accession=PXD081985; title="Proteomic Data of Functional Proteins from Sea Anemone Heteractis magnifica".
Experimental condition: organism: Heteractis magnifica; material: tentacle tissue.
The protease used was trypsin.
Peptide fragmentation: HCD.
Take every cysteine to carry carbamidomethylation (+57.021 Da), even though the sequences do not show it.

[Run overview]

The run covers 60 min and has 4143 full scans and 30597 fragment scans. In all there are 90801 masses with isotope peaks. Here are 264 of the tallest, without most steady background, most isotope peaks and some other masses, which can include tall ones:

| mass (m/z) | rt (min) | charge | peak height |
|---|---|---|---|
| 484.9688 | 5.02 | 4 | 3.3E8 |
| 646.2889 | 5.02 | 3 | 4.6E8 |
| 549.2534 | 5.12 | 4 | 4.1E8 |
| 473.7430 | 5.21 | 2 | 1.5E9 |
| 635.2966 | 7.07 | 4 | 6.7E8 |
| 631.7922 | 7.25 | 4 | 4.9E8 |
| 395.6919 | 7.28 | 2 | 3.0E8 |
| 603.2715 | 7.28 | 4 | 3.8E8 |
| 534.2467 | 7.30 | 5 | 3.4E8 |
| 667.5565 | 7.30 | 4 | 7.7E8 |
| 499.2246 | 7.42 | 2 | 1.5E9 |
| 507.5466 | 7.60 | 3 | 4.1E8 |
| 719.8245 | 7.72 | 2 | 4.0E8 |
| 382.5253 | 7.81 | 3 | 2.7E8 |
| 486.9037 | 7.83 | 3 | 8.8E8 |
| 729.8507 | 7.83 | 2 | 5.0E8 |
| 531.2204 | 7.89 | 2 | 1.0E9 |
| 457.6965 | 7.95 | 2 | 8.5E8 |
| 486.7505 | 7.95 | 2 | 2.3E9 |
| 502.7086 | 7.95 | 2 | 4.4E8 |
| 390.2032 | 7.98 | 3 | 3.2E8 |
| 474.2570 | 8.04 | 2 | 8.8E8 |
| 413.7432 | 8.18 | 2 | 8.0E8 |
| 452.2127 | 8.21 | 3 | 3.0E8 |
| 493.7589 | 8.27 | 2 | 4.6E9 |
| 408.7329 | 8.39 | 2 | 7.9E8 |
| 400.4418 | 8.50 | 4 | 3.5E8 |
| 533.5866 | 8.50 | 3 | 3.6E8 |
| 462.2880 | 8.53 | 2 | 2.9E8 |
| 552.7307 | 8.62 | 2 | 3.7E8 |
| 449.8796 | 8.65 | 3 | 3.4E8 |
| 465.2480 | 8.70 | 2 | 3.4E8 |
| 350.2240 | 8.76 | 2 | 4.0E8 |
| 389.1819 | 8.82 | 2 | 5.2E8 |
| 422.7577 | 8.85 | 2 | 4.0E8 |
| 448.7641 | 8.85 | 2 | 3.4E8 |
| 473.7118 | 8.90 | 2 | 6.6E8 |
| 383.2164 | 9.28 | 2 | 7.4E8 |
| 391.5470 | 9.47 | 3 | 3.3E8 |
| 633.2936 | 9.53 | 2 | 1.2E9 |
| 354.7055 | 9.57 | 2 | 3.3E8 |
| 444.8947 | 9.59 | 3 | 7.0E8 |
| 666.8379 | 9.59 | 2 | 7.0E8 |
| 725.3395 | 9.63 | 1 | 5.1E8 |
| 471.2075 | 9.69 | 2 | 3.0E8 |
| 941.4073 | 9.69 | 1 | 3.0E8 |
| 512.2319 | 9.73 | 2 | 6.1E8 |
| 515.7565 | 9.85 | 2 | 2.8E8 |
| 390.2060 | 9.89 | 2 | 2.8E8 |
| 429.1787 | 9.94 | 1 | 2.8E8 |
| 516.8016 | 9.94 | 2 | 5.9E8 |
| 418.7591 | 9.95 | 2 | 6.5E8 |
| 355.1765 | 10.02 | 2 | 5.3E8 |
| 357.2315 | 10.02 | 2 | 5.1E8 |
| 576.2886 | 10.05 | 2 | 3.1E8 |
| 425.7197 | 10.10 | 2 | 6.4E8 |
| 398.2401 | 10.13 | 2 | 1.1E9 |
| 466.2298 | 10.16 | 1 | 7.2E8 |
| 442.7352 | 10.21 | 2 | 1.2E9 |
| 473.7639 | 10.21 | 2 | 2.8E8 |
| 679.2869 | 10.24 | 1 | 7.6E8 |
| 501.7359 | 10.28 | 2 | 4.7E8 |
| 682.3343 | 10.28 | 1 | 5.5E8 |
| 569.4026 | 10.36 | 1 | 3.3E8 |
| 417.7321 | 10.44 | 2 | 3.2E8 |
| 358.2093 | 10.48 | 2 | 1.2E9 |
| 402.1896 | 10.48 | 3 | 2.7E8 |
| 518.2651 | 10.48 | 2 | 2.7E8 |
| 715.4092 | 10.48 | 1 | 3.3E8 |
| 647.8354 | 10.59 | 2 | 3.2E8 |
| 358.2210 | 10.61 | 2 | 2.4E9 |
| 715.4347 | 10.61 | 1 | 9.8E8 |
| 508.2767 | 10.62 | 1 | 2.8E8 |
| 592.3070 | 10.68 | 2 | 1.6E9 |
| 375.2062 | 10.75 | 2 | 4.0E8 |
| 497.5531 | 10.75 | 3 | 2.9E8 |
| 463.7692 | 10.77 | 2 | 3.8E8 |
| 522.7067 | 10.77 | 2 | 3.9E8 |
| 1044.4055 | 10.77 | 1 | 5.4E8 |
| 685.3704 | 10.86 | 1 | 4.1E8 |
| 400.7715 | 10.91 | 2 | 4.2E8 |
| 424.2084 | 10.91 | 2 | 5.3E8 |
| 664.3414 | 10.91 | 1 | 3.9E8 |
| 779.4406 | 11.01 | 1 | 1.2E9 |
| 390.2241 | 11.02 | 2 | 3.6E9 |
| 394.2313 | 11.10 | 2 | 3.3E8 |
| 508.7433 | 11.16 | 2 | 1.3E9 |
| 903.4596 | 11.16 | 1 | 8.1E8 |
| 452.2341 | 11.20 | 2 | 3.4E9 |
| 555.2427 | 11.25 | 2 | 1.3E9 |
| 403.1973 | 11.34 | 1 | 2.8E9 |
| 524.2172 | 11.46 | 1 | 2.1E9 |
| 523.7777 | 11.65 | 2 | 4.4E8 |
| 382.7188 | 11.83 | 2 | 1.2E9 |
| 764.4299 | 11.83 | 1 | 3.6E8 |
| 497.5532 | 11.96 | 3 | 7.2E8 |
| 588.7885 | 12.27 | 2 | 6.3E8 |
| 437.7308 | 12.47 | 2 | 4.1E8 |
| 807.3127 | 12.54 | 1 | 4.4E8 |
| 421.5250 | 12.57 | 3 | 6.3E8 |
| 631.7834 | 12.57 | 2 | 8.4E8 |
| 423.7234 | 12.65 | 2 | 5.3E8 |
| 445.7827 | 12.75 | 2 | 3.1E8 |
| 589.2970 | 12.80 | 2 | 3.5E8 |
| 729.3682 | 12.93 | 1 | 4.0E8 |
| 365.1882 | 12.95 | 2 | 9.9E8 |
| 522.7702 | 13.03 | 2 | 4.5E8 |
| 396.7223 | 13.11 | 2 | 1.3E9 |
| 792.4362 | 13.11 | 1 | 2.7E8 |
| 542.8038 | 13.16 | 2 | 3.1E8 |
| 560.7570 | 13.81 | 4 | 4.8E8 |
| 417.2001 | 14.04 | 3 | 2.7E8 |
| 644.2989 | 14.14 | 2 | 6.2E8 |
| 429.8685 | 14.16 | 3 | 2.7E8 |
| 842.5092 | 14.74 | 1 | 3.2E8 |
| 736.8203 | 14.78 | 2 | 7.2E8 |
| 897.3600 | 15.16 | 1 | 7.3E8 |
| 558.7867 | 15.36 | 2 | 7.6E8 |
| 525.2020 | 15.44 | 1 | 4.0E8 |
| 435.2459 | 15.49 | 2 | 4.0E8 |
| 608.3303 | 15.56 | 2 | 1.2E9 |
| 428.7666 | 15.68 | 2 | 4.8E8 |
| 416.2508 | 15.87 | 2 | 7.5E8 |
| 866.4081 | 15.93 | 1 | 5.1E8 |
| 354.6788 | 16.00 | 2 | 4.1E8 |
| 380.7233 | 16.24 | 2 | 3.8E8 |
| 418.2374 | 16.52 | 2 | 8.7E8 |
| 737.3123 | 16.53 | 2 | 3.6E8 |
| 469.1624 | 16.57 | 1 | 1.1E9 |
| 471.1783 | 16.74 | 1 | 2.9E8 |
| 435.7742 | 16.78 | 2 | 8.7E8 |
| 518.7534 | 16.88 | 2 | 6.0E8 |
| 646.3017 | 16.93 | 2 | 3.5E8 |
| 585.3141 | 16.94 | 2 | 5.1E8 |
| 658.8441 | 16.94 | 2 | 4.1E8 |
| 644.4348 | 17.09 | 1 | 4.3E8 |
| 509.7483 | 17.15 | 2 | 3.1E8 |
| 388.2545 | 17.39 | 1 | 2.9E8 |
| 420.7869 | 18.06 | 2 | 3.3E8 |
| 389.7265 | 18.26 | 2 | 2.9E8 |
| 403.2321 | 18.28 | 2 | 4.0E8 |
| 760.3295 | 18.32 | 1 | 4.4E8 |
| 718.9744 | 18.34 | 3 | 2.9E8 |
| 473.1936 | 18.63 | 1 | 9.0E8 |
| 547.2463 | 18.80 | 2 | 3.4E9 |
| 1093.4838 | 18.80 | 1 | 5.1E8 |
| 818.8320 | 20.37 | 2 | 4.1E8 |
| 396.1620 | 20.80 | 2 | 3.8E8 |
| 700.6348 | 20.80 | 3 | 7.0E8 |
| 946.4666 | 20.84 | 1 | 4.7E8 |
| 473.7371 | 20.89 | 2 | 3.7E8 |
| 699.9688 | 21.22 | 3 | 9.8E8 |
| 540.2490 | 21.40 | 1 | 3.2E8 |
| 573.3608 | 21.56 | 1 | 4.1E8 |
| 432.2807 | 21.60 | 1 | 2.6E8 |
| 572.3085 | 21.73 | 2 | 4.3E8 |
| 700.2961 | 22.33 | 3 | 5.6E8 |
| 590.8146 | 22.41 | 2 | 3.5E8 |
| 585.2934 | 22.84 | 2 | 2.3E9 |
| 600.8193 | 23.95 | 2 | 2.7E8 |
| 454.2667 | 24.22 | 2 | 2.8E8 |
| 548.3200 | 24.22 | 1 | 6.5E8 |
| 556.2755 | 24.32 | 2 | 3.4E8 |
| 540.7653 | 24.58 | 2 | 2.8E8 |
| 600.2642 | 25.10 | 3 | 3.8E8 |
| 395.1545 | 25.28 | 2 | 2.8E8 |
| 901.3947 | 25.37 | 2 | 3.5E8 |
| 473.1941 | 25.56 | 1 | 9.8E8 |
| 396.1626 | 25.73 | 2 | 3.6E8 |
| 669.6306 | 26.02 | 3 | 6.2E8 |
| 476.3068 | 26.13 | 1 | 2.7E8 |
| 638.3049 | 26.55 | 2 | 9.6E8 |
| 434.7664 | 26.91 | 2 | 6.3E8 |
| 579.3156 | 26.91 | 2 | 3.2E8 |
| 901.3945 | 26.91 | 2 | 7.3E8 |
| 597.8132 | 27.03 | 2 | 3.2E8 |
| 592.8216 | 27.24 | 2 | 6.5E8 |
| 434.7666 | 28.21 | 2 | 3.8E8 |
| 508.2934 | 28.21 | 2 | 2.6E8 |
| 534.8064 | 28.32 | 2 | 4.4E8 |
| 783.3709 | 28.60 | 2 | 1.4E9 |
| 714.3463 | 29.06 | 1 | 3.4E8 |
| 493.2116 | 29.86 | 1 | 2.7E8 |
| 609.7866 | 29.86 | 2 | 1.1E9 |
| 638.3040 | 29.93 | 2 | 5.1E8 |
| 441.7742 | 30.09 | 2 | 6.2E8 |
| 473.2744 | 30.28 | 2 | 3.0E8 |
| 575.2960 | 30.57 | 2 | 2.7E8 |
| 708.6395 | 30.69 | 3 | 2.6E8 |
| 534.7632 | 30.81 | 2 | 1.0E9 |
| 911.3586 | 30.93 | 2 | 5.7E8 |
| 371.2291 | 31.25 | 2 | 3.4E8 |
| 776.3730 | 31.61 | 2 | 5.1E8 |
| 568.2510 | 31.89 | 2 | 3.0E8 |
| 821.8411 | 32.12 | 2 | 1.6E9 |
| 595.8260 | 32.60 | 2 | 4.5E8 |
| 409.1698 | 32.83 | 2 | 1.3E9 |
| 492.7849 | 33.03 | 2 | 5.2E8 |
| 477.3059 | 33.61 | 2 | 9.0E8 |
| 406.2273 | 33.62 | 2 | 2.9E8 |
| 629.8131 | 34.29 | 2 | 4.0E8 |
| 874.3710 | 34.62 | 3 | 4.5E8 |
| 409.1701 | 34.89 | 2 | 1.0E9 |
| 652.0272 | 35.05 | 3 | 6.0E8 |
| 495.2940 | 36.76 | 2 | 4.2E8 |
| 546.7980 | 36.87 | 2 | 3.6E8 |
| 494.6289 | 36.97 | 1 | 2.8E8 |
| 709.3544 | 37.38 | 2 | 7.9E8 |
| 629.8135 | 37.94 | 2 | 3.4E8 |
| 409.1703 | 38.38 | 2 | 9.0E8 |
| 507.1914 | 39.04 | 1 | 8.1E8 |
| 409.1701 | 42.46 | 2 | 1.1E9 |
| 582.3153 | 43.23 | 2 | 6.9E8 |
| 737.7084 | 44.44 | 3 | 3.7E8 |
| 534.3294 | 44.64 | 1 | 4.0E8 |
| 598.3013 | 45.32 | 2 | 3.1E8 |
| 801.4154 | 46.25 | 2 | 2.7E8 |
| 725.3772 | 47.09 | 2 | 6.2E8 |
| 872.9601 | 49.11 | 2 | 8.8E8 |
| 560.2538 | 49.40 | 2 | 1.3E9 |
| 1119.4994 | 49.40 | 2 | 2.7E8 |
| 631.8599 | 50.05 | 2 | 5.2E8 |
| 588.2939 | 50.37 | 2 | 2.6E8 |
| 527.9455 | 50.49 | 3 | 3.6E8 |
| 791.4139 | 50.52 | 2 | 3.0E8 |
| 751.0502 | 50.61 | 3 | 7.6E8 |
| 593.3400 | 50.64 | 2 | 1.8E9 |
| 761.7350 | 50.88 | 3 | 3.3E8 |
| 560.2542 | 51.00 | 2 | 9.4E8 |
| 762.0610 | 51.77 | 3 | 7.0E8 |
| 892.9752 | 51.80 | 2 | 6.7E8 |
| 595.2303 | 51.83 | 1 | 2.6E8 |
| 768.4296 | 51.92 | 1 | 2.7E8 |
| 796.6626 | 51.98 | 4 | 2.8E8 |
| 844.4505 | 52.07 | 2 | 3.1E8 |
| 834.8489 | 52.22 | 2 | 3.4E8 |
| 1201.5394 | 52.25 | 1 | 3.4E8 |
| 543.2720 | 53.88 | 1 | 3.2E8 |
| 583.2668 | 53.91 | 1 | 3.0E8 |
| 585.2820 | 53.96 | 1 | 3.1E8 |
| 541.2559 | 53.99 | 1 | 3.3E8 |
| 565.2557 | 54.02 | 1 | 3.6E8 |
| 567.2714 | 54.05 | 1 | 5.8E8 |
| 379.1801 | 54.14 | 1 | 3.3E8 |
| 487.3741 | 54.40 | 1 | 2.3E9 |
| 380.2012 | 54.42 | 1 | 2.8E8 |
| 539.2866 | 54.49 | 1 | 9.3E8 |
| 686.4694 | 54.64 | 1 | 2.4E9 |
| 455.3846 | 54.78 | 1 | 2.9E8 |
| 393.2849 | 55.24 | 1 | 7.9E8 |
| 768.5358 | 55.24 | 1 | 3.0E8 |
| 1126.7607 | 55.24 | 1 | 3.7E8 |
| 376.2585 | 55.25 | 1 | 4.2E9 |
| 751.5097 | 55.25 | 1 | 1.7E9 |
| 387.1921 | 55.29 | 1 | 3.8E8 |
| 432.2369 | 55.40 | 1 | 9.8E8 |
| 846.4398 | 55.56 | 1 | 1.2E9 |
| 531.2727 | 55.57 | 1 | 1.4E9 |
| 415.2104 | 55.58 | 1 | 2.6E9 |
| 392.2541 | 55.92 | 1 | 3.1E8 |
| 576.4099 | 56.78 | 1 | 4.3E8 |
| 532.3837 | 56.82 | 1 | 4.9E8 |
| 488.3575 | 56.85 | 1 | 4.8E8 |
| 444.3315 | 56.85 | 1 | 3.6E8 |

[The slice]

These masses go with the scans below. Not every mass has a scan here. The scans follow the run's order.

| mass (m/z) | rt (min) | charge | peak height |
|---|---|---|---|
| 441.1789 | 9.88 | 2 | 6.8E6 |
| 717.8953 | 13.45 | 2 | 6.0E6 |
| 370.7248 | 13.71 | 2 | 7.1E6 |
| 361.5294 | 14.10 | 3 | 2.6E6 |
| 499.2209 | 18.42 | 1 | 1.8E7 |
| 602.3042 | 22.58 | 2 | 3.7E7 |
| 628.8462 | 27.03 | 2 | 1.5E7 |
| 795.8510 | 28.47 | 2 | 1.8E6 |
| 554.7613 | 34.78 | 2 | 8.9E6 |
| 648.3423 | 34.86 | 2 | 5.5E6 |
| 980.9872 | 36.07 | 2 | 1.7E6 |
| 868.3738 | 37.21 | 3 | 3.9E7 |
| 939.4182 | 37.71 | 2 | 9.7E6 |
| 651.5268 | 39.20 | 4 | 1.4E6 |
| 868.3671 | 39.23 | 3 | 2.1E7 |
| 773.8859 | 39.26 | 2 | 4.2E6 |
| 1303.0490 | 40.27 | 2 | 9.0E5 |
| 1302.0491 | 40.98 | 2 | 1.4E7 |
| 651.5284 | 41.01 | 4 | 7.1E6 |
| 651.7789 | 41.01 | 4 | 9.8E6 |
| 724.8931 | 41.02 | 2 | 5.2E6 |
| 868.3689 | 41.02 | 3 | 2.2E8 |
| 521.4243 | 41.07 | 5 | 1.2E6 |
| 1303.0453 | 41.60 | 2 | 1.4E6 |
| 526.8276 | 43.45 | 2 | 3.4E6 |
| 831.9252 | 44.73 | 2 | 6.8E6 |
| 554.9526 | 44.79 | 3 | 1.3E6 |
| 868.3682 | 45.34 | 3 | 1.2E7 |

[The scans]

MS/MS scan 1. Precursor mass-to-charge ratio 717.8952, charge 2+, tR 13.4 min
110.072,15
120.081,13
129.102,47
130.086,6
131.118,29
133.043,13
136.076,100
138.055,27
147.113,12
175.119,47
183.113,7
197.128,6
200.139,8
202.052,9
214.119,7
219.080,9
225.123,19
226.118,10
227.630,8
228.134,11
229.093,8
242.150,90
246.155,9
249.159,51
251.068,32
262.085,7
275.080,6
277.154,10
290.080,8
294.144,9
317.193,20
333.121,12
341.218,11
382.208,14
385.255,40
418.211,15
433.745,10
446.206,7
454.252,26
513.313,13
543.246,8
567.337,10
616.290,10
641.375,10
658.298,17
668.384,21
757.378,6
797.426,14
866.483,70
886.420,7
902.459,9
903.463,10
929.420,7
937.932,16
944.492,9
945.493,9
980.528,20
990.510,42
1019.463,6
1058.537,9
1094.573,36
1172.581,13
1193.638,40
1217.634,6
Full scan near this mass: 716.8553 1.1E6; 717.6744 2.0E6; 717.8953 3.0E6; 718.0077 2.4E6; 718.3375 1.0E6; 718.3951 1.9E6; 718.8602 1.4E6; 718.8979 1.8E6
Peptide: IQVNNPQQQPLR
Probability correct: 99%
Fragment annotation:
242.150 → b(2)
866.483 → y(7)
175.119 → y(1)
1193.638 → y(10)
385.255 → y(3)
1094.573 → y(9)
980.528 → y(8)
225.123 → b(2)-17
513.313 → y(4)
341.218 → b(3)
433.745 → y(7)^2+
641.375 → y(5)

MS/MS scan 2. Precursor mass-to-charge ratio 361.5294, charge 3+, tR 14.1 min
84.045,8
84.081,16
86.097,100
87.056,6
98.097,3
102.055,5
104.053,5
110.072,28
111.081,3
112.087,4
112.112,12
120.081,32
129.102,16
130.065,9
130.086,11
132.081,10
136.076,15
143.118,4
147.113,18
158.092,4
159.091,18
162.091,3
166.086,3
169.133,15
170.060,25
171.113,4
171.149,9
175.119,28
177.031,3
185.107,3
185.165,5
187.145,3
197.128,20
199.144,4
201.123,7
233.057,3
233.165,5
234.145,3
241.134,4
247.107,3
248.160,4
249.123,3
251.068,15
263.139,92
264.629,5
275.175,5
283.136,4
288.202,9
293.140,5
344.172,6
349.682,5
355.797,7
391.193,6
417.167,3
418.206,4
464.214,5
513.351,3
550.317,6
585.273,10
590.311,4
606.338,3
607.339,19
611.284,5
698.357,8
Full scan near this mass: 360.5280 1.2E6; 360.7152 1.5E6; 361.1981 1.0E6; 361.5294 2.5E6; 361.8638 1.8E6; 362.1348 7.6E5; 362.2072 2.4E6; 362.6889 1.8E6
Peptide: RENANLHTK
Probability correct: 50%
Fragment annotation:
86.097 → imm L/I
110.072 → imm H
147.113 → y(1)
129.102 → y(1)-18
84.081 → imm K-17
130.086 → y(1)-17
585.273 → b(5)
84.045 → imm E-18
698.357 → b(6)
87.056 → imm N
349.682 → b(6)^2+
293.140 → b(5)^2+
102.055 → imm E
248.160 → y(2)
112.087 → imm R-17

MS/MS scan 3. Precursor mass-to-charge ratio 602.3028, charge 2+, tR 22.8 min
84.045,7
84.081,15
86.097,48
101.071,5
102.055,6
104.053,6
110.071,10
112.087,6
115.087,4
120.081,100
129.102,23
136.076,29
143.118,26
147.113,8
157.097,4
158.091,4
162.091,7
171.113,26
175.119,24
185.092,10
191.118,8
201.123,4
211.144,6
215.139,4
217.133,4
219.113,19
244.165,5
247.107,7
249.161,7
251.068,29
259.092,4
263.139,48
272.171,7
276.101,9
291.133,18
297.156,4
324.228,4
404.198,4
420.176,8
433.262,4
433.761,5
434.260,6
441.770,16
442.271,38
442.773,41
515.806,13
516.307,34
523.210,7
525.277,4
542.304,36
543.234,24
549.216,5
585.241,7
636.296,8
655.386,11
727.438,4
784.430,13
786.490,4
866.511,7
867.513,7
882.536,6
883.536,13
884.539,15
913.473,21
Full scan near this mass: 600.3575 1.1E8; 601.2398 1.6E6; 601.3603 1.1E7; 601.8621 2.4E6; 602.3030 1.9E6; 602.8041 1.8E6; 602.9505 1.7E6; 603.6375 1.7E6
Peptide: no peptide assigned

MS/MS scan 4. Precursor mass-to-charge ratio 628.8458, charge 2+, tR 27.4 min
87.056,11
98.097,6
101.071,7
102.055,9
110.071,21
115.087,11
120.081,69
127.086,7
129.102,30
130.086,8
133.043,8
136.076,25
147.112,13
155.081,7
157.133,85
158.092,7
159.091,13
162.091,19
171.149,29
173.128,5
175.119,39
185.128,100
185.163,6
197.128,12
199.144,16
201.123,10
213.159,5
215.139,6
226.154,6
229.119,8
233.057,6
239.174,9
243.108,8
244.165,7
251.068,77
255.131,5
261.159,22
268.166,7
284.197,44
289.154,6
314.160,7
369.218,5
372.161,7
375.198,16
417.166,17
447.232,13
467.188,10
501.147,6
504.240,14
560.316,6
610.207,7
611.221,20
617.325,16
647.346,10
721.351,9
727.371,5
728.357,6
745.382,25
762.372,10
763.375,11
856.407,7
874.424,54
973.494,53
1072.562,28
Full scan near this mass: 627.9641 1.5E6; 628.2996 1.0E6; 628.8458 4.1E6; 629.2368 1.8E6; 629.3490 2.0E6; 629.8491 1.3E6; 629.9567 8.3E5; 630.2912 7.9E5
Peptide: AIVVEQLEAER
Probability correct: 99%
Fragment annotation:
185.128 → b(2)
157.133 → a(2)
874.424 → y(7)
973.494 → y(8)
284.197 → b(3)
175.119 → y(1)
171.149 → int VV-28
1072.562 → y(9)
745.382 → y(6)
199.144 → int VV
617.325 → y(5)
375.198 → y(3)
504.240 → y(4)
201.123 → int VE-28
102.055 → imm E
229.119 → int VE
101.071 → imm Q
158.092 → y(1)-17
856.407 → y(7)-18
185.163 → int IV-28
728.357 → y(6)-17
213.159 → int IV
727.371 → y(6)-18

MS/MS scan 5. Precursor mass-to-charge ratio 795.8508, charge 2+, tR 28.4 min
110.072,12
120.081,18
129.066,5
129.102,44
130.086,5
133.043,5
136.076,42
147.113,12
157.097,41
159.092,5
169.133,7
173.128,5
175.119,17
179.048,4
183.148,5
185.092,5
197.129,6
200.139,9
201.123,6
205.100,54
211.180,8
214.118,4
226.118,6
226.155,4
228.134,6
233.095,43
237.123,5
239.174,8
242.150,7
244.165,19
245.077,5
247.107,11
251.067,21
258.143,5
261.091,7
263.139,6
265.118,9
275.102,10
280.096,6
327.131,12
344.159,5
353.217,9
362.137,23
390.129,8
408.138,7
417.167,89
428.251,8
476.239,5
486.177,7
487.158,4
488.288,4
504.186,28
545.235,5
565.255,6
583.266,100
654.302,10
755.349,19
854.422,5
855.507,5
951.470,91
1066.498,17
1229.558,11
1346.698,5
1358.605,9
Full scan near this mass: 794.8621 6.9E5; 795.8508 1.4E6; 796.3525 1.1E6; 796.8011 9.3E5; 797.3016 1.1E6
Peptide: TMEYDPVTGCYVR
Probability correct: 99%
Fragment annotation:
951.470 → y(8)
205.100 → a(2)
233.095 → b(2)
136.076 → imm Y
362.137 → b(3)
755.349 → y(6)
175.119 → y(1)
1066.498 → y(9)
1229.558 → y(10)
654.302 → y(5)
1358.605 → y(11)
390.129 → int EYD-18
408.138 → int EYD
476.239 → y(8)^2+
854.422 → y(7)
258.143 → int VTG
133.043 → imm C(cam)

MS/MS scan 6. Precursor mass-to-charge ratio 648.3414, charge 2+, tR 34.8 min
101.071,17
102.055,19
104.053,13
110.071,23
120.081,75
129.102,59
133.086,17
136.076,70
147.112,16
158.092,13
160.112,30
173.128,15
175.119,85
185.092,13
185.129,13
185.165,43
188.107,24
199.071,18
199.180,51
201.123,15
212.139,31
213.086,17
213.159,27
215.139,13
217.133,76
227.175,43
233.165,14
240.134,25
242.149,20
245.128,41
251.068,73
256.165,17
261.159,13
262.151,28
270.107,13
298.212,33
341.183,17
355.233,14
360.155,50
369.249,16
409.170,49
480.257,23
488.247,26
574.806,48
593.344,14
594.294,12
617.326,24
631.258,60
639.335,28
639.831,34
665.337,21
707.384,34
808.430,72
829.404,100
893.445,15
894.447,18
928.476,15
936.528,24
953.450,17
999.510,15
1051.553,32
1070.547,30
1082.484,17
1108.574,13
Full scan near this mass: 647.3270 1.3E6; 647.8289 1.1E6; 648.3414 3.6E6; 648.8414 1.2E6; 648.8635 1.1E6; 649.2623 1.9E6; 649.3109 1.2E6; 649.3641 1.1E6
Peptide: [Delta:H(2)C(2)]-FGEKTNLASFR
Probability correct: 25%
Fragment annotation:
175.119 → y(1)
120.081 → imm F
808.430 → y(7)
360.155 → b(3)
707.384 → y(6)
639.831 → precursor-17^2+
639.335 → precursor-18^2+
488.247 → b(4)
936.528 → y(8)
480.257 → y(4)
102.055 → imm E
593.344 → y(5)
158.092 → y(1)-17

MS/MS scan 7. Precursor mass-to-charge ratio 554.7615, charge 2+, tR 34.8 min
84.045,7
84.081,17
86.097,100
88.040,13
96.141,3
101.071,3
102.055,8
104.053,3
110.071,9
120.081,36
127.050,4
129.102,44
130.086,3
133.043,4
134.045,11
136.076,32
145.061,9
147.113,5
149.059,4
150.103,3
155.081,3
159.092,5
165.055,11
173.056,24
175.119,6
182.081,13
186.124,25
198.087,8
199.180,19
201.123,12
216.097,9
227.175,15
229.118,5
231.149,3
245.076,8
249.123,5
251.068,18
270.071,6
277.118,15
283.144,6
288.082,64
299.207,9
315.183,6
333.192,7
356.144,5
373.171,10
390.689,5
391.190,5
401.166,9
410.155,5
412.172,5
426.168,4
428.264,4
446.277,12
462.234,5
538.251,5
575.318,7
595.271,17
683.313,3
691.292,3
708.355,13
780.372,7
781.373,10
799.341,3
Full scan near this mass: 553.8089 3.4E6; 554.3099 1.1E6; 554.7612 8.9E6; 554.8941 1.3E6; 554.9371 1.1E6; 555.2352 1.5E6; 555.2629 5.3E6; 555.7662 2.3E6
Peptide: DGDILGKFED
Probability correct: 99%
Fragment annotation:
86.097 → imm L/I
288.082 → b(3)
120.081 → imm F
186.124 → int GK
173.056 → b(2)
199.180 → int IL-28
84.081 → imm K-17
595.271 → y(5)
277.118 → int FE
227.175 → int IL
88.040 → a(1)
708.355 → y(6)
201.123 → int DI-28
446.277 → int LGKF
134.045 → y(1)
373.171 → a(4)
401.166 → b(4)
145.061 → a(2)
299.207 → int LGK
102.055 → imm E
245.076 → y(2)-18
84.045 → imm E-18
333.192 → int GKF
270.071 → b(3)-18
462.234 → int GKFE
249.123 → int FE-28
410.155 → y(3)
229.118 → int DI
538.251 → y(4)

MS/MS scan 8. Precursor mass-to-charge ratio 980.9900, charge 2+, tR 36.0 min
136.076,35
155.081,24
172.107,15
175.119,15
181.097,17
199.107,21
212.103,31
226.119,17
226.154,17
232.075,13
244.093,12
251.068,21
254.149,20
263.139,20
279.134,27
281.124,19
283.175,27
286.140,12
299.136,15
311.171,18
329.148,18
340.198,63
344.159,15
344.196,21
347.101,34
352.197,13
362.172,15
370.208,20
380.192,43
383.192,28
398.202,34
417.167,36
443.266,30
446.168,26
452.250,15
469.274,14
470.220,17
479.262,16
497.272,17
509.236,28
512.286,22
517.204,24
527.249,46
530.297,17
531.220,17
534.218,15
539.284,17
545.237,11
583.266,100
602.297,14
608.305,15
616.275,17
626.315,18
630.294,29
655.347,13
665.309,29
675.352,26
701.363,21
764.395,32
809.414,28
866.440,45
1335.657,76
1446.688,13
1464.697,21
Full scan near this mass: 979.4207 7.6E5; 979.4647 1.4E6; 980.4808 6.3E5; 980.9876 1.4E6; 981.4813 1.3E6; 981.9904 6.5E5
Peptide: VSGPGVEPSGVEPNKPTYF
Probability correct: 90%
Fragment annotation:
1335.657 → y(12)
340.198 → int PNK
527.249 → y(4)
866.440 → y(7)
380.192 → b(5)-18
136.076 → imm Y
398.202 → b(5)
212.103 → int GPG
383.192 → int PGVE
509.236 → y(4)-18
1464.697 → y(13)
701.363 → int PNKPTY
370.208 → a(5)
254.149 → int PGV
626.315 → b(7)
311.171 → int GPGV
329.148 → y(2)
226.119 → b(3)-18
497.272 → b(6)
479.262 → b(6)-18
608.305 → b(7)-18
344.159 → int PTY-18
299.136 → int SGPG
362.172 → int PTY
469.274 → a(6)
1446.688 → y(13)-18
655.347 → y(5)
286.140 → int GVE

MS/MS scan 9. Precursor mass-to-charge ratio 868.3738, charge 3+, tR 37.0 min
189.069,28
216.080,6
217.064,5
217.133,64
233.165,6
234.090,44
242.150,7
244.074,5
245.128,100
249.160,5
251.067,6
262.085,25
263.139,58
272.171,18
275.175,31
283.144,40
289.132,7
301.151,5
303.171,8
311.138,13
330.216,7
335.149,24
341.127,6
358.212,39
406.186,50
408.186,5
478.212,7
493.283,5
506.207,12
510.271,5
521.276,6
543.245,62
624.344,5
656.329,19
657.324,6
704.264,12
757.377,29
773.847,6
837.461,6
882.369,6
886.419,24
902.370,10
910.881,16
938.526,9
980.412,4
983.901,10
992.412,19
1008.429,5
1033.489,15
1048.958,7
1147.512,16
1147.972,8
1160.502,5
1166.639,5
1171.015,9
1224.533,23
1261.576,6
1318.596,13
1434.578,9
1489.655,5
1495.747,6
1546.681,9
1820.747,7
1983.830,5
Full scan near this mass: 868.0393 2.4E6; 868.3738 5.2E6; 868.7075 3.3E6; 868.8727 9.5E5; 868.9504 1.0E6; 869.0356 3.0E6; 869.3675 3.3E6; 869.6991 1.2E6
Peptide: CTPFIYGGCGGNGNNFETLHACR as its M+1 isotope
Probability correct: 99%
Fragment annotation:
245.128 → int PF
217.133 → int PF-28
543.245 → y(4)
406.186 → y(3)
234.090 → a(2)
358.212 → int PFI
757.377 → y(6)
262.085 → b(2)
335.149 → y(2)
886.419 → y(7)
992.412 → y(18)^2+
656.329 → y(5)
910.881 → y(17)^2+
1033.489 → y(8)
1318.596 → y(11)
506.207 → b(4)
983.901 → y(18)-17^2+
902.370 → y(17)-17^2+
1171.015 → y(21)^2+
1546.681 → y(14)
478.212 → a(4)
1820.747 → y(17)
1048.958 → y(19)^2+
882.369 → y(16)^2+
521.276 → int PFIY
773.847 → y(14)^2+
341.127 → b(3)-18
1261.576 → y(10)
1489.655 → y(13)
244.074 → b(2)-18
1983.830 → y(18)

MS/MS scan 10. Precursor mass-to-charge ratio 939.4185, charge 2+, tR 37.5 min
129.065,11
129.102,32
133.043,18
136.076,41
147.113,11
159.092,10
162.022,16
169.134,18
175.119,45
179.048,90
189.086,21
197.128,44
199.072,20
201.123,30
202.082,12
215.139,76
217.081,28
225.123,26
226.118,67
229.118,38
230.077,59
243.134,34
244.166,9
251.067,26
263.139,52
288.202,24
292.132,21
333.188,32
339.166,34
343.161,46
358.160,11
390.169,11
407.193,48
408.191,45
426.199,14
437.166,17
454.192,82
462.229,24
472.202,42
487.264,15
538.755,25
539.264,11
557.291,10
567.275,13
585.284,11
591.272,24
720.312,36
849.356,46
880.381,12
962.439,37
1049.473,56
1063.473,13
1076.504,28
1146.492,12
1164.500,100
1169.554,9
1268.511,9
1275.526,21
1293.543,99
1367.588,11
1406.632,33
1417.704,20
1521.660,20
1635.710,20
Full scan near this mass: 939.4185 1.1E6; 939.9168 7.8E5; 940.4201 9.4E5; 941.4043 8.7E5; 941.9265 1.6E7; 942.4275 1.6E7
Peptide: EINDLEDSLEEEESAR
Probability correct: 99%
Fragment annotation:
1164.500 → y(10)
1293.543 → y(11)
454.192 → b(4)-18
215.139 → a(2)
230.077 → int ND
1049.473 → y(9)
849.356 → y(7)
343.161 → int IND
175.119 → y(1)
472.202 → b(4)
229.118 → int DL
962.439 → y(8)
720.312 → y(6)
243.134 → b(2)
339.166 → b(3)-18
1406.632 → y(12)
333.188 → y(3)
201.123 → int SL
217.081 → int ES
225.123 → b(2)-18
462.229 → y(4)
591.272 → y(5)
1275.526 → y(11)-18
189.086 → int ES-28
199.072 → int ES-18
1635.710 → y(14)
1521.660 → y(13)
567.275 → b(5)-18
202.082 → int ND-28
1146.492 → y(10)-18
358.160 → int DLE
585.284 → b(5)
557.291 → a(5)

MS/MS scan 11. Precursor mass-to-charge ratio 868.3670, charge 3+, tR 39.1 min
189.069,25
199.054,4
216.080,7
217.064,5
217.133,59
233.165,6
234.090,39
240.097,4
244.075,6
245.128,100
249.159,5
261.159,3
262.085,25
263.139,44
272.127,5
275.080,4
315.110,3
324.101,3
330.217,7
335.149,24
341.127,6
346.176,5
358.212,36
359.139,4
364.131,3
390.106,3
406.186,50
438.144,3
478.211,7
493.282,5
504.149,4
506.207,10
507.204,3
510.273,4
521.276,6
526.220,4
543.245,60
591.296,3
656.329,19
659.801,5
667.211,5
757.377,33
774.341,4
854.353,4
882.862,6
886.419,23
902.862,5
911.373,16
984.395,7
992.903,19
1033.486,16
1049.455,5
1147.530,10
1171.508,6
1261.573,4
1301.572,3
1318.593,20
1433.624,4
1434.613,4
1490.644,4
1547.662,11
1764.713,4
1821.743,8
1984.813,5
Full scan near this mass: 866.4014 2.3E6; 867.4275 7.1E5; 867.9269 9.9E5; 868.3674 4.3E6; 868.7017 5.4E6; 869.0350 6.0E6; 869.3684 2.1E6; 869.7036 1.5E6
Peptide: CTPFIYGGCGGN[Deamidated]GNNFETLHACR
Probability correct: 99%
Fragment annotation:
245.128 → int PF
543.245 → y(4)
217.133 → int PF-28
406.186 → y(3)
234.090 → a(2)
358.212 → int PFI
757.377 → y(6)
262.085 → b(2)
335.149 → y(2)
886.419 → y(7)
1318.593 → y(11)
656.329 → y(5)
992.903 → y(18)^2+
1033.486 → y(8)
911.373 → y(17)^2+
1547.662 → y(14)
1147.530 → y(9)
506.207 → b(4)
1821.743 → y(17)
984.395 → y(18)-17^2+
478.211 → a(4)
341.127 → b(3)-18
1171.508 → y(21)^2+
244.075 → b(2)-18
521.276 → int PFIY
233.165 → int FI-28
882.862 → y(16)^2+
902.862 → y(17)-17^2+
272.127 → y(4)^2+
659.801 → y(11)^2+
1049.455 → y(19)^2+
346.176 → int TPF
1984.813 → y(18)
1490.644 → y(13)
1261.573 → y(10)
854.353 → y(15)^2+
275.080 → int GGC
774.341 → y(14)^2+
359.139 → b(3)
526.220 → y(4)-17
1764.713 → y(16)
1433.624 → y(12)
438.144 → int YGGC
261.159 → int FI
390.106 → int CGGN[Deamidated]
1301.572 → y(11)-17

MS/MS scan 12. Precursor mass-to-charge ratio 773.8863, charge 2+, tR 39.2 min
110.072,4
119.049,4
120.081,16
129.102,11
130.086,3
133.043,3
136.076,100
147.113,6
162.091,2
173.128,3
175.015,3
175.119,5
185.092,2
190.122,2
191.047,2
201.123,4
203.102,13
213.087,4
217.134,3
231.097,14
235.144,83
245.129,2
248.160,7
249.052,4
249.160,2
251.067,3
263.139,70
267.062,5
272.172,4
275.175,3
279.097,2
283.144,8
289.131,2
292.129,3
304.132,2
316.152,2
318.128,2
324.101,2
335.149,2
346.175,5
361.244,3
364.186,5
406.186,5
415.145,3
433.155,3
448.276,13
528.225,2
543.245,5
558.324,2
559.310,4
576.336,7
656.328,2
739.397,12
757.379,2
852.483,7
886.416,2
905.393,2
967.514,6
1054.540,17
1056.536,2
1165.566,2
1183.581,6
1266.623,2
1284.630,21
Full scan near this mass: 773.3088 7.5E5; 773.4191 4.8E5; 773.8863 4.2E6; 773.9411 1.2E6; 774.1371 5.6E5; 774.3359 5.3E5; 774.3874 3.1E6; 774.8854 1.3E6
Peptide: YVTESDLYQSLTK
Probability correct: 99%
Fragment annotation:
136.076 → imm Y
235.144 → a(2)
263.139 → b(2)
1284.630 → y(11)
1054.540 → y(9)
231.097 → int TE
448.276 → y(4)
203.102 → int TE-28
739.397 → y(6)
129.102 → y(1)-18
248.160 → y(2)
852.483 → y(7)
576.336 → y(5)
1183.581 → y(10)
147.113 → y(1)
967.514 → y(8)
346.175 → b(3)-18
364.186 → b(3)
201.123 → int VT
213.087 → int TE-18
559.310 → y(5)-17
361.244 → y(3)
433.155 → int TESD
292.129 → int YQ
173.128 → int VT-28
130.086 → y(1)-17
245.129 → b(2)-18
1266.623 → y(11)-18
316.152 → int SDL
318.128 → int TES
558.324 → y(5)-18
1165.566 → y(10)-18

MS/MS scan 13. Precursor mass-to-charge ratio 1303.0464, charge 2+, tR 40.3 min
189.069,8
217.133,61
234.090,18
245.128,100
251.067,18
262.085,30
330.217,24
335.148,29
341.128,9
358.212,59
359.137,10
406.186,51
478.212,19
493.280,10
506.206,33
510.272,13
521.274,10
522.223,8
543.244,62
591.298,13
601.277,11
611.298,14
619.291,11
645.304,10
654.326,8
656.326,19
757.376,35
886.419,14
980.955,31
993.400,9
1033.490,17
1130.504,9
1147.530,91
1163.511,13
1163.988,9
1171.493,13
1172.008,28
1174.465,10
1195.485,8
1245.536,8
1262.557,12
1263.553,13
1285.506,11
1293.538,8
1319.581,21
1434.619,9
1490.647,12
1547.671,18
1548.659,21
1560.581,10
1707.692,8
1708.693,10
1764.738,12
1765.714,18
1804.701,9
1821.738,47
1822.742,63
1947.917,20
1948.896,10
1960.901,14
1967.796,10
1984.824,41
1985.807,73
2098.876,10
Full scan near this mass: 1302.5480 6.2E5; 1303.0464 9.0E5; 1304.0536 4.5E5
Peptide: CTPFIYGGCGGNGN[Deamidated]NFETLHACR as its M+2 isotope
Probability correct: 90%
Fragment annotation:
245.128 → int PF
1147.530 → y(9)
1822.742 → y(17) iso1
543.244 → y(4)
217.133 → int PF-28
358.212 → int PFI
406.186 → y(3)
1821.738 → y(17)
1984.824 → y(18)
757.376 → y(6)
506.206 → b(4)
262.085 → b(2)
335.148 → y(2)
1319.581 → y(11)
656.326 → y(5)
478.212 → a(4)
234.090 → a(2)
1547.671 → y(14)
1033.490 → y(8)
886.419 → y(7)
1263.553 → y(10) iso1
591.298 → a(5)
1171.493 → y(21)^2+
1262.557 → y(10)
1764.738 → y(16)
1490.647 → y(13)
619.291 → b(5)
601.277 → b(5)-18
1708.693 → y(15) iso1
359.137 → b(3)
521.274 → int PFIY
1967.796 → y(18)-17
341.128 → b(3)-18
1130.504 → y(9)-17
1804.701 → y(17)-17
1707.692 → y(15)
1293.538 → precursor-17^2+
1245.536 → y(10)-17

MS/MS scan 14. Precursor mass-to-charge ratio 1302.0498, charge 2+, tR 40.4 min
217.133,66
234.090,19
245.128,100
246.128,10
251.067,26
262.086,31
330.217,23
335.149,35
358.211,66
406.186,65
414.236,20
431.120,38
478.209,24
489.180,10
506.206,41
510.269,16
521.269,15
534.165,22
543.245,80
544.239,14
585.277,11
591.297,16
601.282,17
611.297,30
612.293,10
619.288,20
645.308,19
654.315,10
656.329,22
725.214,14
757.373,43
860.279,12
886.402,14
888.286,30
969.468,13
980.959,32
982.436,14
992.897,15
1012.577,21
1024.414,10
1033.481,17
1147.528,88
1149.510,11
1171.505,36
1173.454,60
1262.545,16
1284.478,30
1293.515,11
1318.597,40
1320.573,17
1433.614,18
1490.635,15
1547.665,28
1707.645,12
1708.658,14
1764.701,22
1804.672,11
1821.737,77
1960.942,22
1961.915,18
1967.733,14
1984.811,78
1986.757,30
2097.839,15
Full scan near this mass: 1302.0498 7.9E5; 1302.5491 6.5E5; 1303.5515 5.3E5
Same neutral mass as scan 11, in a different charge state. The peaks in common include scan 11's y(12), y(13), y(14), y(16), y(17), y(18), y(18)^2+ and y(21)^2+.
Peptide: CTPFIYGGCGGN[Deamidated]GNNFETLHACR
Probability correct: 90%
Alternatives: CTPFIYGGCGGNGN[Deamidated]NFETLHACR (prob. 5%)
Fragment annotation (top candidate):
245.128 → int PF
1147.528 → y(9)
543.245 → y(4)
1984.811 → y(18)
1821.737 → y(17)
358.211 → int PFI
217.133 → int PF-28
406.186 → y(3)
757.373 → y(6)
506.206 → b(4)
1318.597 → y(11)
1171.505 → y(21)^2+
335.149 → y(2)
262.086 → b(2)
1547.665 → y(14)
478.209 → a(4)
1764.701 → y(16)
656.329 → y(5)
619.288 → b(5)
234.090 → a(2)
1433.614 → y(12)
601.282 → b(5)-18
1033.481 → y(8)
591.297 → a(5)
992.897 → y(18)^2+
1490.635 → y(13)
1293.515 → precursor-17^2+

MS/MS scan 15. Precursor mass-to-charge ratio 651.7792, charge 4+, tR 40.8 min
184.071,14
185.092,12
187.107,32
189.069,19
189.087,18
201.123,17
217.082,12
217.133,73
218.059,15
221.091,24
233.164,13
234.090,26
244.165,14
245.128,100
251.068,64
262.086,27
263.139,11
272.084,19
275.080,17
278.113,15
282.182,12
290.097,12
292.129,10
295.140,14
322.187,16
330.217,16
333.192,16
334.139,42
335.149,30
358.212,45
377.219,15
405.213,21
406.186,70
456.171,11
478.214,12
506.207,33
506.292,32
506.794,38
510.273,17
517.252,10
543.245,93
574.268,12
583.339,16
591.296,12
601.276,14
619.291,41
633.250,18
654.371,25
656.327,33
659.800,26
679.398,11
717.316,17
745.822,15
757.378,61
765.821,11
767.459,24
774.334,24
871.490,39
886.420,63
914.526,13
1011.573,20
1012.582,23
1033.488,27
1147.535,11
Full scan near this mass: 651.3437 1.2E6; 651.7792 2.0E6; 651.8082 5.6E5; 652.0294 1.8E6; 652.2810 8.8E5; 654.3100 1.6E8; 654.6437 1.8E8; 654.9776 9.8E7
Peptide: CTPFIYGGCGGN[Deamidated]GNNFETLHACR as its M+1 isotope
Probability correct: 90%
Fragment annotation:
543.245 → y(4)
406.186 → y(3)
886.420 → y(7)
757.378 → y(6)
358.212 → int PFI
619.291 → b(5)
656.327 → y(5)
506.207 → b(4)
335.149 → y(2)
1033.488 → y(8)
262.086 → b(2)
234.090 → a(2)
659.800 → y(11)^2+
774.334 → y(14)^2+
717.316 → y(12)^2+
275.080 → int GGC
322.187 → int LHA
745.822 → y(13)^2+
278.113 → int YGG
601.276 → b(5)-18
478.214 → a(4)
574.268 → y(9)^2+
591.296 → a(5)
1147.535 → y(9)
765.821 → y(14)-17^2+
517.252 → y(8)^2+

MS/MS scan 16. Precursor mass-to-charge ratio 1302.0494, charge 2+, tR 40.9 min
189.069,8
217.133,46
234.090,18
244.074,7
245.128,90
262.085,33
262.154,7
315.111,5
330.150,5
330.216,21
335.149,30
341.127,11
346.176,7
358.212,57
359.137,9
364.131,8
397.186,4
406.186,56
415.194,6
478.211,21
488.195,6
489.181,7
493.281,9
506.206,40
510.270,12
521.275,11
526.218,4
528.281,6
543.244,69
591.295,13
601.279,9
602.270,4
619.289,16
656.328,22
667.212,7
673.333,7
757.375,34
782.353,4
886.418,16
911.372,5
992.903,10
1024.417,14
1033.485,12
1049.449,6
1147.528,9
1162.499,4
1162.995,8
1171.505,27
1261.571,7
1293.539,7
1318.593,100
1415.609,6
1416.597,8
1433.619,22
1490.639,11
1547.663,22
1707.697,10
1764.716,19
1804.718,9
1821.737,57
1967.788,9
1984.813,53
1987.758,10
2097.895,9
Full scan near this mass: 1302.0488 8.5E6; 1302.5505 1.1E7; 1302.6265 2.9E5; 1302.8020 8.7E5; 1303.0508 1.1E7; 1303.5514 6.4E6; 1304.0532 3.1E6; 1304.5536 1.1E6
Same precursor as scan 14. Recurring here: that scan's y(12), y(13), y(14), y(16), y(17), y(18), y(18)^2+ and y(21)^2+.
Peptide: CTPFIYGGCGGN[Deamidated]GNNFETLHACR
Probability correct: 99%
Fragment annotation:
1318.593 → y(11)
245.128 → int PF
543.244 → y(4)
1821.737 → y(17)
358.212 → int PFI
406.186 → y(3)
1984.813 → y(18)
217.133 → int PF-28
506.206 → b(4)
757.375 → y(6)
262.085 → b(2)
335.149 → y(2)
1171.505 → y(21)^2+
656.328 → y(5)
1433.619 → y(12)
1547.663 → y(14)
478.211 → a(4)
1764.716 → y(16)
234.090 → a(2)
886.418 → y(7)
619.289 → b(5)
591.295 → a(5)
1033.485 → y(8)
341.127 → b(3)-18
521.275 → int PFIY
1490.639 → y(13)
1707.697 → y(15)
992.903 → y(18)^2+
601.279 → b(5)-18
2097.895 → y(19)
359.137 → b(3)
1967.788 → y(18)-17
1147.528 → y(9)
1804.718 → y(17)-17
1416.597 → y(12)-17
1162.995 → y(21)-17^2+
346.176 → int TPF
244.074 → b(2)-18
1261.571 → y(10)
1293.539 → precursor-17^2+
488.195 → b(4)-18
1415.609 → y(12)-18
1049.449 → y(19)^2+
911.372 → y(17)^2+
526.218 → y(4)-17
1162.499 → y(21)-18^2+
782.353 → b(6)

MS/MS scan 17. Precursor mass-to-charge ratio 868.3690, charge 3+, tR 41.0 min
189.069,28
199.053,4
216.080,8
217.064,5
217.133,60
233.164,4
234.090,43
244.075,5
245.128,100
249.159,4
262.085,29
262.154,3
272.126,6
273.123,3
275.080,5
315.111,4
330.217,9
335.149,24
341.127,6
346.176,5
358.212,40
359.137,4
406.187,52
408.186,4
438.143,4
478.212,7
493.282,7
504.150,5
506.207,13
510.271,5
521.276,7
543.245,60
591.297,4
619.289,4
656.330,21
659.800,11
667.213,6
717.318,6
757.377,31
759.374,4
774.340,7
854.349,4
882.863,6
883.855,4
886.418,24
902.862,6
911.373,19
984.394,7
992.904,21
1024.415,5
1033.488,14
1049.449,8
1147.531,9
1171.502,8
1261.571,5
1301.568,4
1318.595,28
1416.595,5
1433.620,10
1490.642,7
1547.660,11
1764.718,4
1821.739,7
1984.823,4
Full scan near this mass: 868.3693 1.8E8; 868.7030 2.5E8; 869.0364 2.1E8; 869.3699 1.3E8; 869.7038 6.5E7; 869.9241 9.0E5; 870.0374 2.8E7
The same neutral mass as scan 14, in a different charge state. Shared peaks include scan 14's y(11), y(12), y(13), y(14), y(16), y(17), y(18)^2+ and y(21)^2+.
Peptide: CTPFIYGGCGGN[Deamidated]GNNFETLHACR
Probability correct: 99%
Fragment annotation:
245.128 → int PF
217.133 → int PF-28
543.245 → y(4)
406.187 → y(3)
234.090 → a(2)
358.212 → int PFI
757.377 → y(6)
262.085 → b(2)
1318.595 → y(11)
886.418 → y(7)
335.149 → y(2)
656.330 → y(5)
992.904 → y(18)^2+
911.373 → y(17)^2+
1033.488 → y(8)
506.207 → b(4)
659.800 → y(11)^2+
1547.660 → y(14)
1433.620 → y(12)
1147.531 → y(9)
1171.502 → y(21)^2+
1049.449 → y(19)^2+
478.212 → a(4)
984.394 → y(18)-17^2+
774.340 → y(14)^2+
1821.739 → y(17)
1490.642 → y(13)
521.276 → int PFIY
902.862 → y(17)-17^2+
341.127 → b(3)-18
717.318 → y(12)^2+
882.863 → y(16)^2+
272.126 → y(4)^2+
1261.571 → y(10)
275.080 → int GGC
1416.595 → y(12)-17
244.075 → b(2)-18
346.176 → int TPF
854.349 → y(15)^2+
438.143 → int YGGC
591.297 → a(5)
1764.718 → y(16)
1301.568 → y(11)-17
619.289 → b(5)
359.137 → b(3)

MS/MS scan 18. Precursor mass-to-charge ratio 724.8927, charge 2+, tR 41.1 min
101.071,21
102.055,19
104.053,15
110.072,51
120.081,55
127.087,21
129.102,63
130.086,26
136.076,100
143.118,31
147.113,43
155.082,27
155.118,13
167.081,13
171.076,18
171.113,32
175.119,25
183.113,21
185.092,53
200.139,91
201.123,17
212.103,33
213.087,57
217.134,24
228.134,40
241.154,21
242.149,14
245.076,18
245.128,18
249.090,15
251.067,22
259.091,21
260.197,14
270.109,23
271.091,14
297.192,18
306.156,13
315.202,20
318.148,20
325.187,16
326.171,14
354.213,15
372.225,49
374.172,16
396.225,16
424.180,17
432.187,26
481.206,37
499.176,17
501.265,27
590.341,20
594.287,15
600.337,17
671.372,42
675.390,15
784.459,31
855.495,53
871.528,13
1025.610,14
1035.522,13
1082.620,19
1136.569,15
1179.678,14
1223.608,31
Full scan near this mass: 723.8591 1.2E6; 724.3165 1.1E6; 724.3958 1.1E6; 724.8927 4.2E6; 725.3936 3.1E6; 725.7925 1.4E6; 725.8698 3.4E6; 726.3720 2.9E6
Peptide: [Delta:H(2)C(2)]-DAGPGGLAIAVEGPAK
Probability correct: 90%
Fragment annotation:
200.139 → y(2)-18
129.102 → y(1)-18
213.087 → b(2)
185.092 → a(2)
855.495 → y(9)
372.225 → y(4)
147.113 → y(1)
671.372 → y(7)
228.134 → int GGL
481.206 → b(6)
212.103 → int GPG
784.459 → y(8)
501.265 → y(5)
130.086 → y(1)-17
270.109 → b(3)
590.341 → y(13)^2+
315.202 → y(3)
1082.620 → y(12)
102.055 → imm E
297.192 → y(3)-18
600.337 → y(6)
424.180 → b(5)
201.123 → y(2)-17
396.225 → int PGGLA
325.187 → int PGGL
354.213 → y(4)-18
594.287 → b(7)
242.149 → int GLA
1025.610 → y(11)
1179.678 → y(13)

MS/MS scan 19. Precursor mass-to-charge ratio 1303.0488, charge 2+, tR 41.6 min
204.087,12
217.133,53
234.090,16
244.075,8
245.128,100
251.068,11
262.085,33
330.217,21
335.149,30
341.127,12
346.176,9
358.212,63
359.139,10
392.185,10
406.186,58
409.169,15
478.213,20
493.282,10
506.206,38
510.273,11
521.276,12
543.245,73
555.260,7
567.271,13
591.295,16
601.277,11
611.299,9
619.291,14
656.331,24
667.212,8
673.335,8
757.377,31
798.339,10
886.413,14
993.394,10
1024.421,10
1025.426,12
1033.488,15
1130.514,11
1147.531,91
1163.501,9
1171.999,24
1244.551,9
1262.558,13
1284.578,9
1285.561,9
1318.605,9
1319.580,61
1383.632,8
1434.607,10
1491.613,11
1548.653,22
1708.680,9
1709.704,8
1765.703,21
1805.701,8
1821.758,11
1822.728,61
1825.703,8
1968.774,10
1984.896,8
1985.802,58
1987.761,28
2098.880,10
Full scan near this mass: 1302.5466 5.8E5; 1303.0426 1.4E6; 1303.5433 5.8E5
Peptide: CTPFIYGGCGGNGN[Deamidated]NFETLHACR as its M+2 isotope
Probability correct: 90%
Fragment annotation:
245.128 → int PF
1147.531 → y(9)
543.245 → y(4)
358.212 → int PFI
1319.580 → y(11)
406.186 → y(3)
217.133 → int PF-28
506.206 → b(4)
262.085 → b(2)
757.377 → y(6)
335.149 → y(2)
656.331 → y(5)
478.213 → a(4)
591.295 → a(5)
234.090 → a(2)
1033.488 → y(8)
886.413 → y(7)
619.291 → b(5)
1262.558 → y(10)
521.276 → int PFIY
341.127 → b(3)-18
601.277 → b(5)-18
1130.514 → y(9)-17
359.139 → b(3)
1244.551 → y(10)-18
346.176 → int TPF
244.075 → b(2)-18

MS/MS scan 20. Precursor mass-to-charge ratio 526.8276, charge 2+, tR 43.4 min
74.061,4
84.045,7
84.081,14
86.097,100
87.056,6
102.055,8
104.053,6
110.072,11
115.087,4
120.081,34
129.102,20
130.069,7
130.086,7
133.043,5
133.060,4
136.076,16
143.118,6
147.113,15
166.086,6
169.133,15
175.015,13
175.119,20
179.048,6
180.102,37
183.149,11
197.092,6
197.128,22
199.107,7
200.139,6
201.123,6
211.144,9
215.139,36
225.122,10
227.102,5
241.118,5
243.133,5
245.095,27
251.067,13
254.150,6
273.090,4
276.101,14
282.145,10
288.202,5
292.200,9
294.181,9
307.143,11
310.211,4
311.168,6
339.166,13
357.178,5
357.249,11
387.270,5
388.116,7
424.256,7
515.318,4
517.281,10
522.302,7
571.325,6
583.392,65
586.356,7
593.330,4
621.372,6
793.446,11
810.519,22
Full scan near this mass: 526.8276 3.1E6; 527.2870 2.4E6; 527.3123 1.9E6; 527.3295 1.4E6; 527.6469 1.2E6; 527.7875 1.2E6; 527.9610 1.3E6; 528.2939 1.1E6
Peptide: ELGGIPVLVR
Probability correct: 95%
Fragment annotation:
86.097 → imm L/I
583.392 → y(5)
215.139 → a(2)
810.519 → y(8)
175.119 → y(1)
339.166 → b(4)-18
282.145 → b(3)-18
225.122 → b(2)-18
292.200 → y(5)^2+
102.055 → a(1)
84.045 → imm E-18
387.270 → y(3)
243.133 → b(2)
357.178 → b(4)
310.211 → int IPV

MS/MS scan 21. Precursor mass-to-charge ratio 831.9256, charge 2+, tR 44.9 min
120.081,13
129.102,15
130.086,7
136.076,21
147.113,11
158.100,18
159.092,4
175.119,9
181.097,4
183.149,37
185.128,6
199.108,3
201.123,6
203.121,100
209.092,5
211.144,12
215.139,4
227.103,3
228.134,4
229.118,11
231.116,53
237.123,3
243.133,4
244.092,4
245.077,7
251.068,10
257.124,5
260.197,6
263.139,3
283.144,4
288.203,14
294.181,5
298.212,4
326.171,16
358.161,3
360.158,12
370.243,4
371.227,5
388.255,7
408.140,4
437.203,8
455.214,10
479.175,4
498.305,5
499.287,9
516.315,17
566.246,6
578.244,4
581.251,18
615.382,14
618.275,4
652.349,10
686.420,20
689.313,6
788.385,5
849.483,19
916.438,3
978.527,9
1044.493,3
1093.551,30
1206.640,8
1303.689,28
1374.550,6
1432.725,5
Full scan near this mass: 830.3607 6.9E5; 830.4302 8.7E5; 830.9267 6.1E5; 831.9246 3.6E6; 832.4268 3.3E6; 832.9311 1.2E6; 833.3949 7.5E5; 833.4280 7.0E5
Peptide: MVEPIDEYAVQQLK
Probability correct: 99%
Fragment annotation:
203.121 → a(2)
231.116 → b(2)
183.149 → int PI-28
1093.551 → y(9)
1303.689 → y(11)
136.076 → imm Y
686.420 → y(6)
849.483 → y(7)
516.315 → y(4)
326.171 → int VEP
129.102 → y(1)-18
615.382 → y(5)
360.158 → b(3)
211.144 → int PI
229.118 → int VE
147.113 → y(1)
652.349 → y(11)^2+
455.214 → int EPID
499.287 → y(4)-17
978.527 → y(8)
1206.640 → y(10)
245.077 → int DE
388.255 → y(3)
130.086 → y(1)-17
201.123 → int VE-28
689.313 → int PIDEYA
260.197 → y(2)
498.305 → y(4)-18
371.227 → y(3)-17
1432.725 → y(12)
209.092 → int EP-18
257.124 → int QQ
408.140 → int DEY
618.275 → int PIDEY
479.175 → int DEYA
370.243 → y(3)-18
228.134 → int VQ
358.161 → int IDE
199.108 → int EP-28
227.103 → int EP

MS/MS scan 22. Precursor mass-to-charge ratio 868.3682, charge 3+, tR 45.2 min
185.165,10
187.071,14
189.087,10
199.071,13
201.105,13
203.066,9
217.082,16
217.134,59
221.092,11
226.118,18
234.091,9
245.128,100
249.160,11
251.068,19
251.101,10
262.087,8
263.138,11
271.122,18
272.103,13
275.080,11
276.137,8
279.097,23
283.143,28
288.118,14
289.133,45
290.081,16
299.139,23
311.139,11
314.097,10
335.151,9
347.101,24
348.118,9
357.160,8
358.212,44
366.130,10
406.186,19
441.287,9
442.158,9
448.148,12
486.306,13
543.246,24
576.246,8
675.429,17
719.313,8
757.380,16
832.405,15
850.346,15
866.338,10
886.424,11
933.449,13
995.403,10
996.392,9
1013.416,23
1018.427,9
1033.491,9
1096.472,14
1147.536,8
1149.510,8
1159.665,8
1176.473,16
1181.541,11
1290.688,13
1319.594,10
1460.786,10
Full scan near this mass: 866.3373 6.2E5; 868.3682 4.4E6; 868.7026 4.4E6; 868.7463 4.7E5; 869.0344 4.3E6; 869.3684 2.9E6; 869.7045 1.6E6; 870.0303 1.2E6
Peptide: CTPFIYGGCGGNGN[Deamidated]NFETLHACR
Probability correct: 50%
Alternatives: CTPFIYGGCGGN[Deamidated]GNNFETLHACR (prob. 40%)
Fragment annotation (top candidate):
543.246 → y(4)
406.186 → y(3)
757.380 → y(6)
886.424 → y(7)
1319.594 → y(11)
1033.491 → y(8)
335.151 → y(2)
234.091 → a(2)
262.087 → b(2)
1147.536 → y(9)

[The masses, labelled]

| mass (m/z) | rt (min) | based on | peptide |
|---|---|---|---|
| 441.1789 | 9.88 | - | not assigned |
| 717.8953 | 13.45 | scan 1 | IQVNNPQQQPLR |
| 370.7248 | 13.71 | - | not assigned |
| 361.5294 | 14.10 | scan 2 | RENANLHTK (only a guess) |
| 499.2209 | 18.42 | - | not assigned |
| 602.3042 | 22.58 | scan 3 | not assigned |
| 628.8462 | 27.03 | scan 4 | AIVVEQLEAER |
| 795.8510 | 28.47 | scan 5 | TMEYDPVTGCYVR |
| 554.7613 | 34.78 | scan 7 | DGDILGKFED |
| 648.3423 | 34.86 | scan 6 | [Delta:H(2)C(2)]-FGEKTNLASFR (only a guess) |
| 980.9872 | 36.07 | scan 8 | VSGPGVEPSGVEPNKPTYF |
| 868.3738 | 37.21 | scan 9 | CTPFIYGGCGGNGNNFETLHACR as its M+1 isotope |
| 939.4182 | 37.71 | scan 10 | EINDLEDSLEEEESAR |
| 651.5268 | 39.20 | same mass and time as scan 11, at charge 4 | CTPFIYGGCGGN[Deamidated]GNNFETLHACR |
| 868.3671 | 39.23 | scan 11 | CTPFIYGGCGGN[Deamidated]GNNFETLHACR |
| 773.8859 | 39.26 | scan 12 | YVTESDLYQSLTK |
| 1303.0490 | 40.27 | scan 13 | CTPFIYGGCGGNGN[Deamidated]NFETLHACR as its M+2 isotope |
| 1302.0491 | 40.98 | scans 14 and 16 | CTPFIYGGCGGN[Deamidated]GNNFETLHACR |
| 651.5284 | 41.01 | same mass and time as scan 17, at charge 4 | CTPFIYGGCGGN[Deamidated]GNNFETLHACR |
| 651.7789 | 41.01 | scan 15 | CTPFIYGGCGGN[Deamidated]GNNFETLHACR as its M+1 isotope |
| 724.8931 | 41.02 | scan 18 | [Delta:H(2)C(2)]-DAGPGGLAIAVEGPAK |
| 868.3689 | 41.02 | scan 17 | CTPFIYGGCGGN[Deamidated]GNNFETLHACR |
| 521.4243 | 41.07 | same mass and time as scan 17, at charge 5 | CTPFIYGGCGGN[Deamidated]GNNFETLHACR |
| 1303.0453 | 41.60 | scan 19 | CTPFIYGGCGGNGN[Deamidated]NFETLHACR as its M+2 isotope |
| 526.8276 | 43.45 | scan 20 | ELGGIPVLVR |
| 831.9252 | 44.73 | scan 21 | MVEPIDEYAVQQLK |
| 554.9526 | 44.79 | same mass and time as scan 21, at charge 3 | MVEPIDEYAVQQLK |
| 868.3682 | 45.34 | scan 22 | CTPFIYGGCGGNGN[Deamidated]NFETLHACR (uncertain) |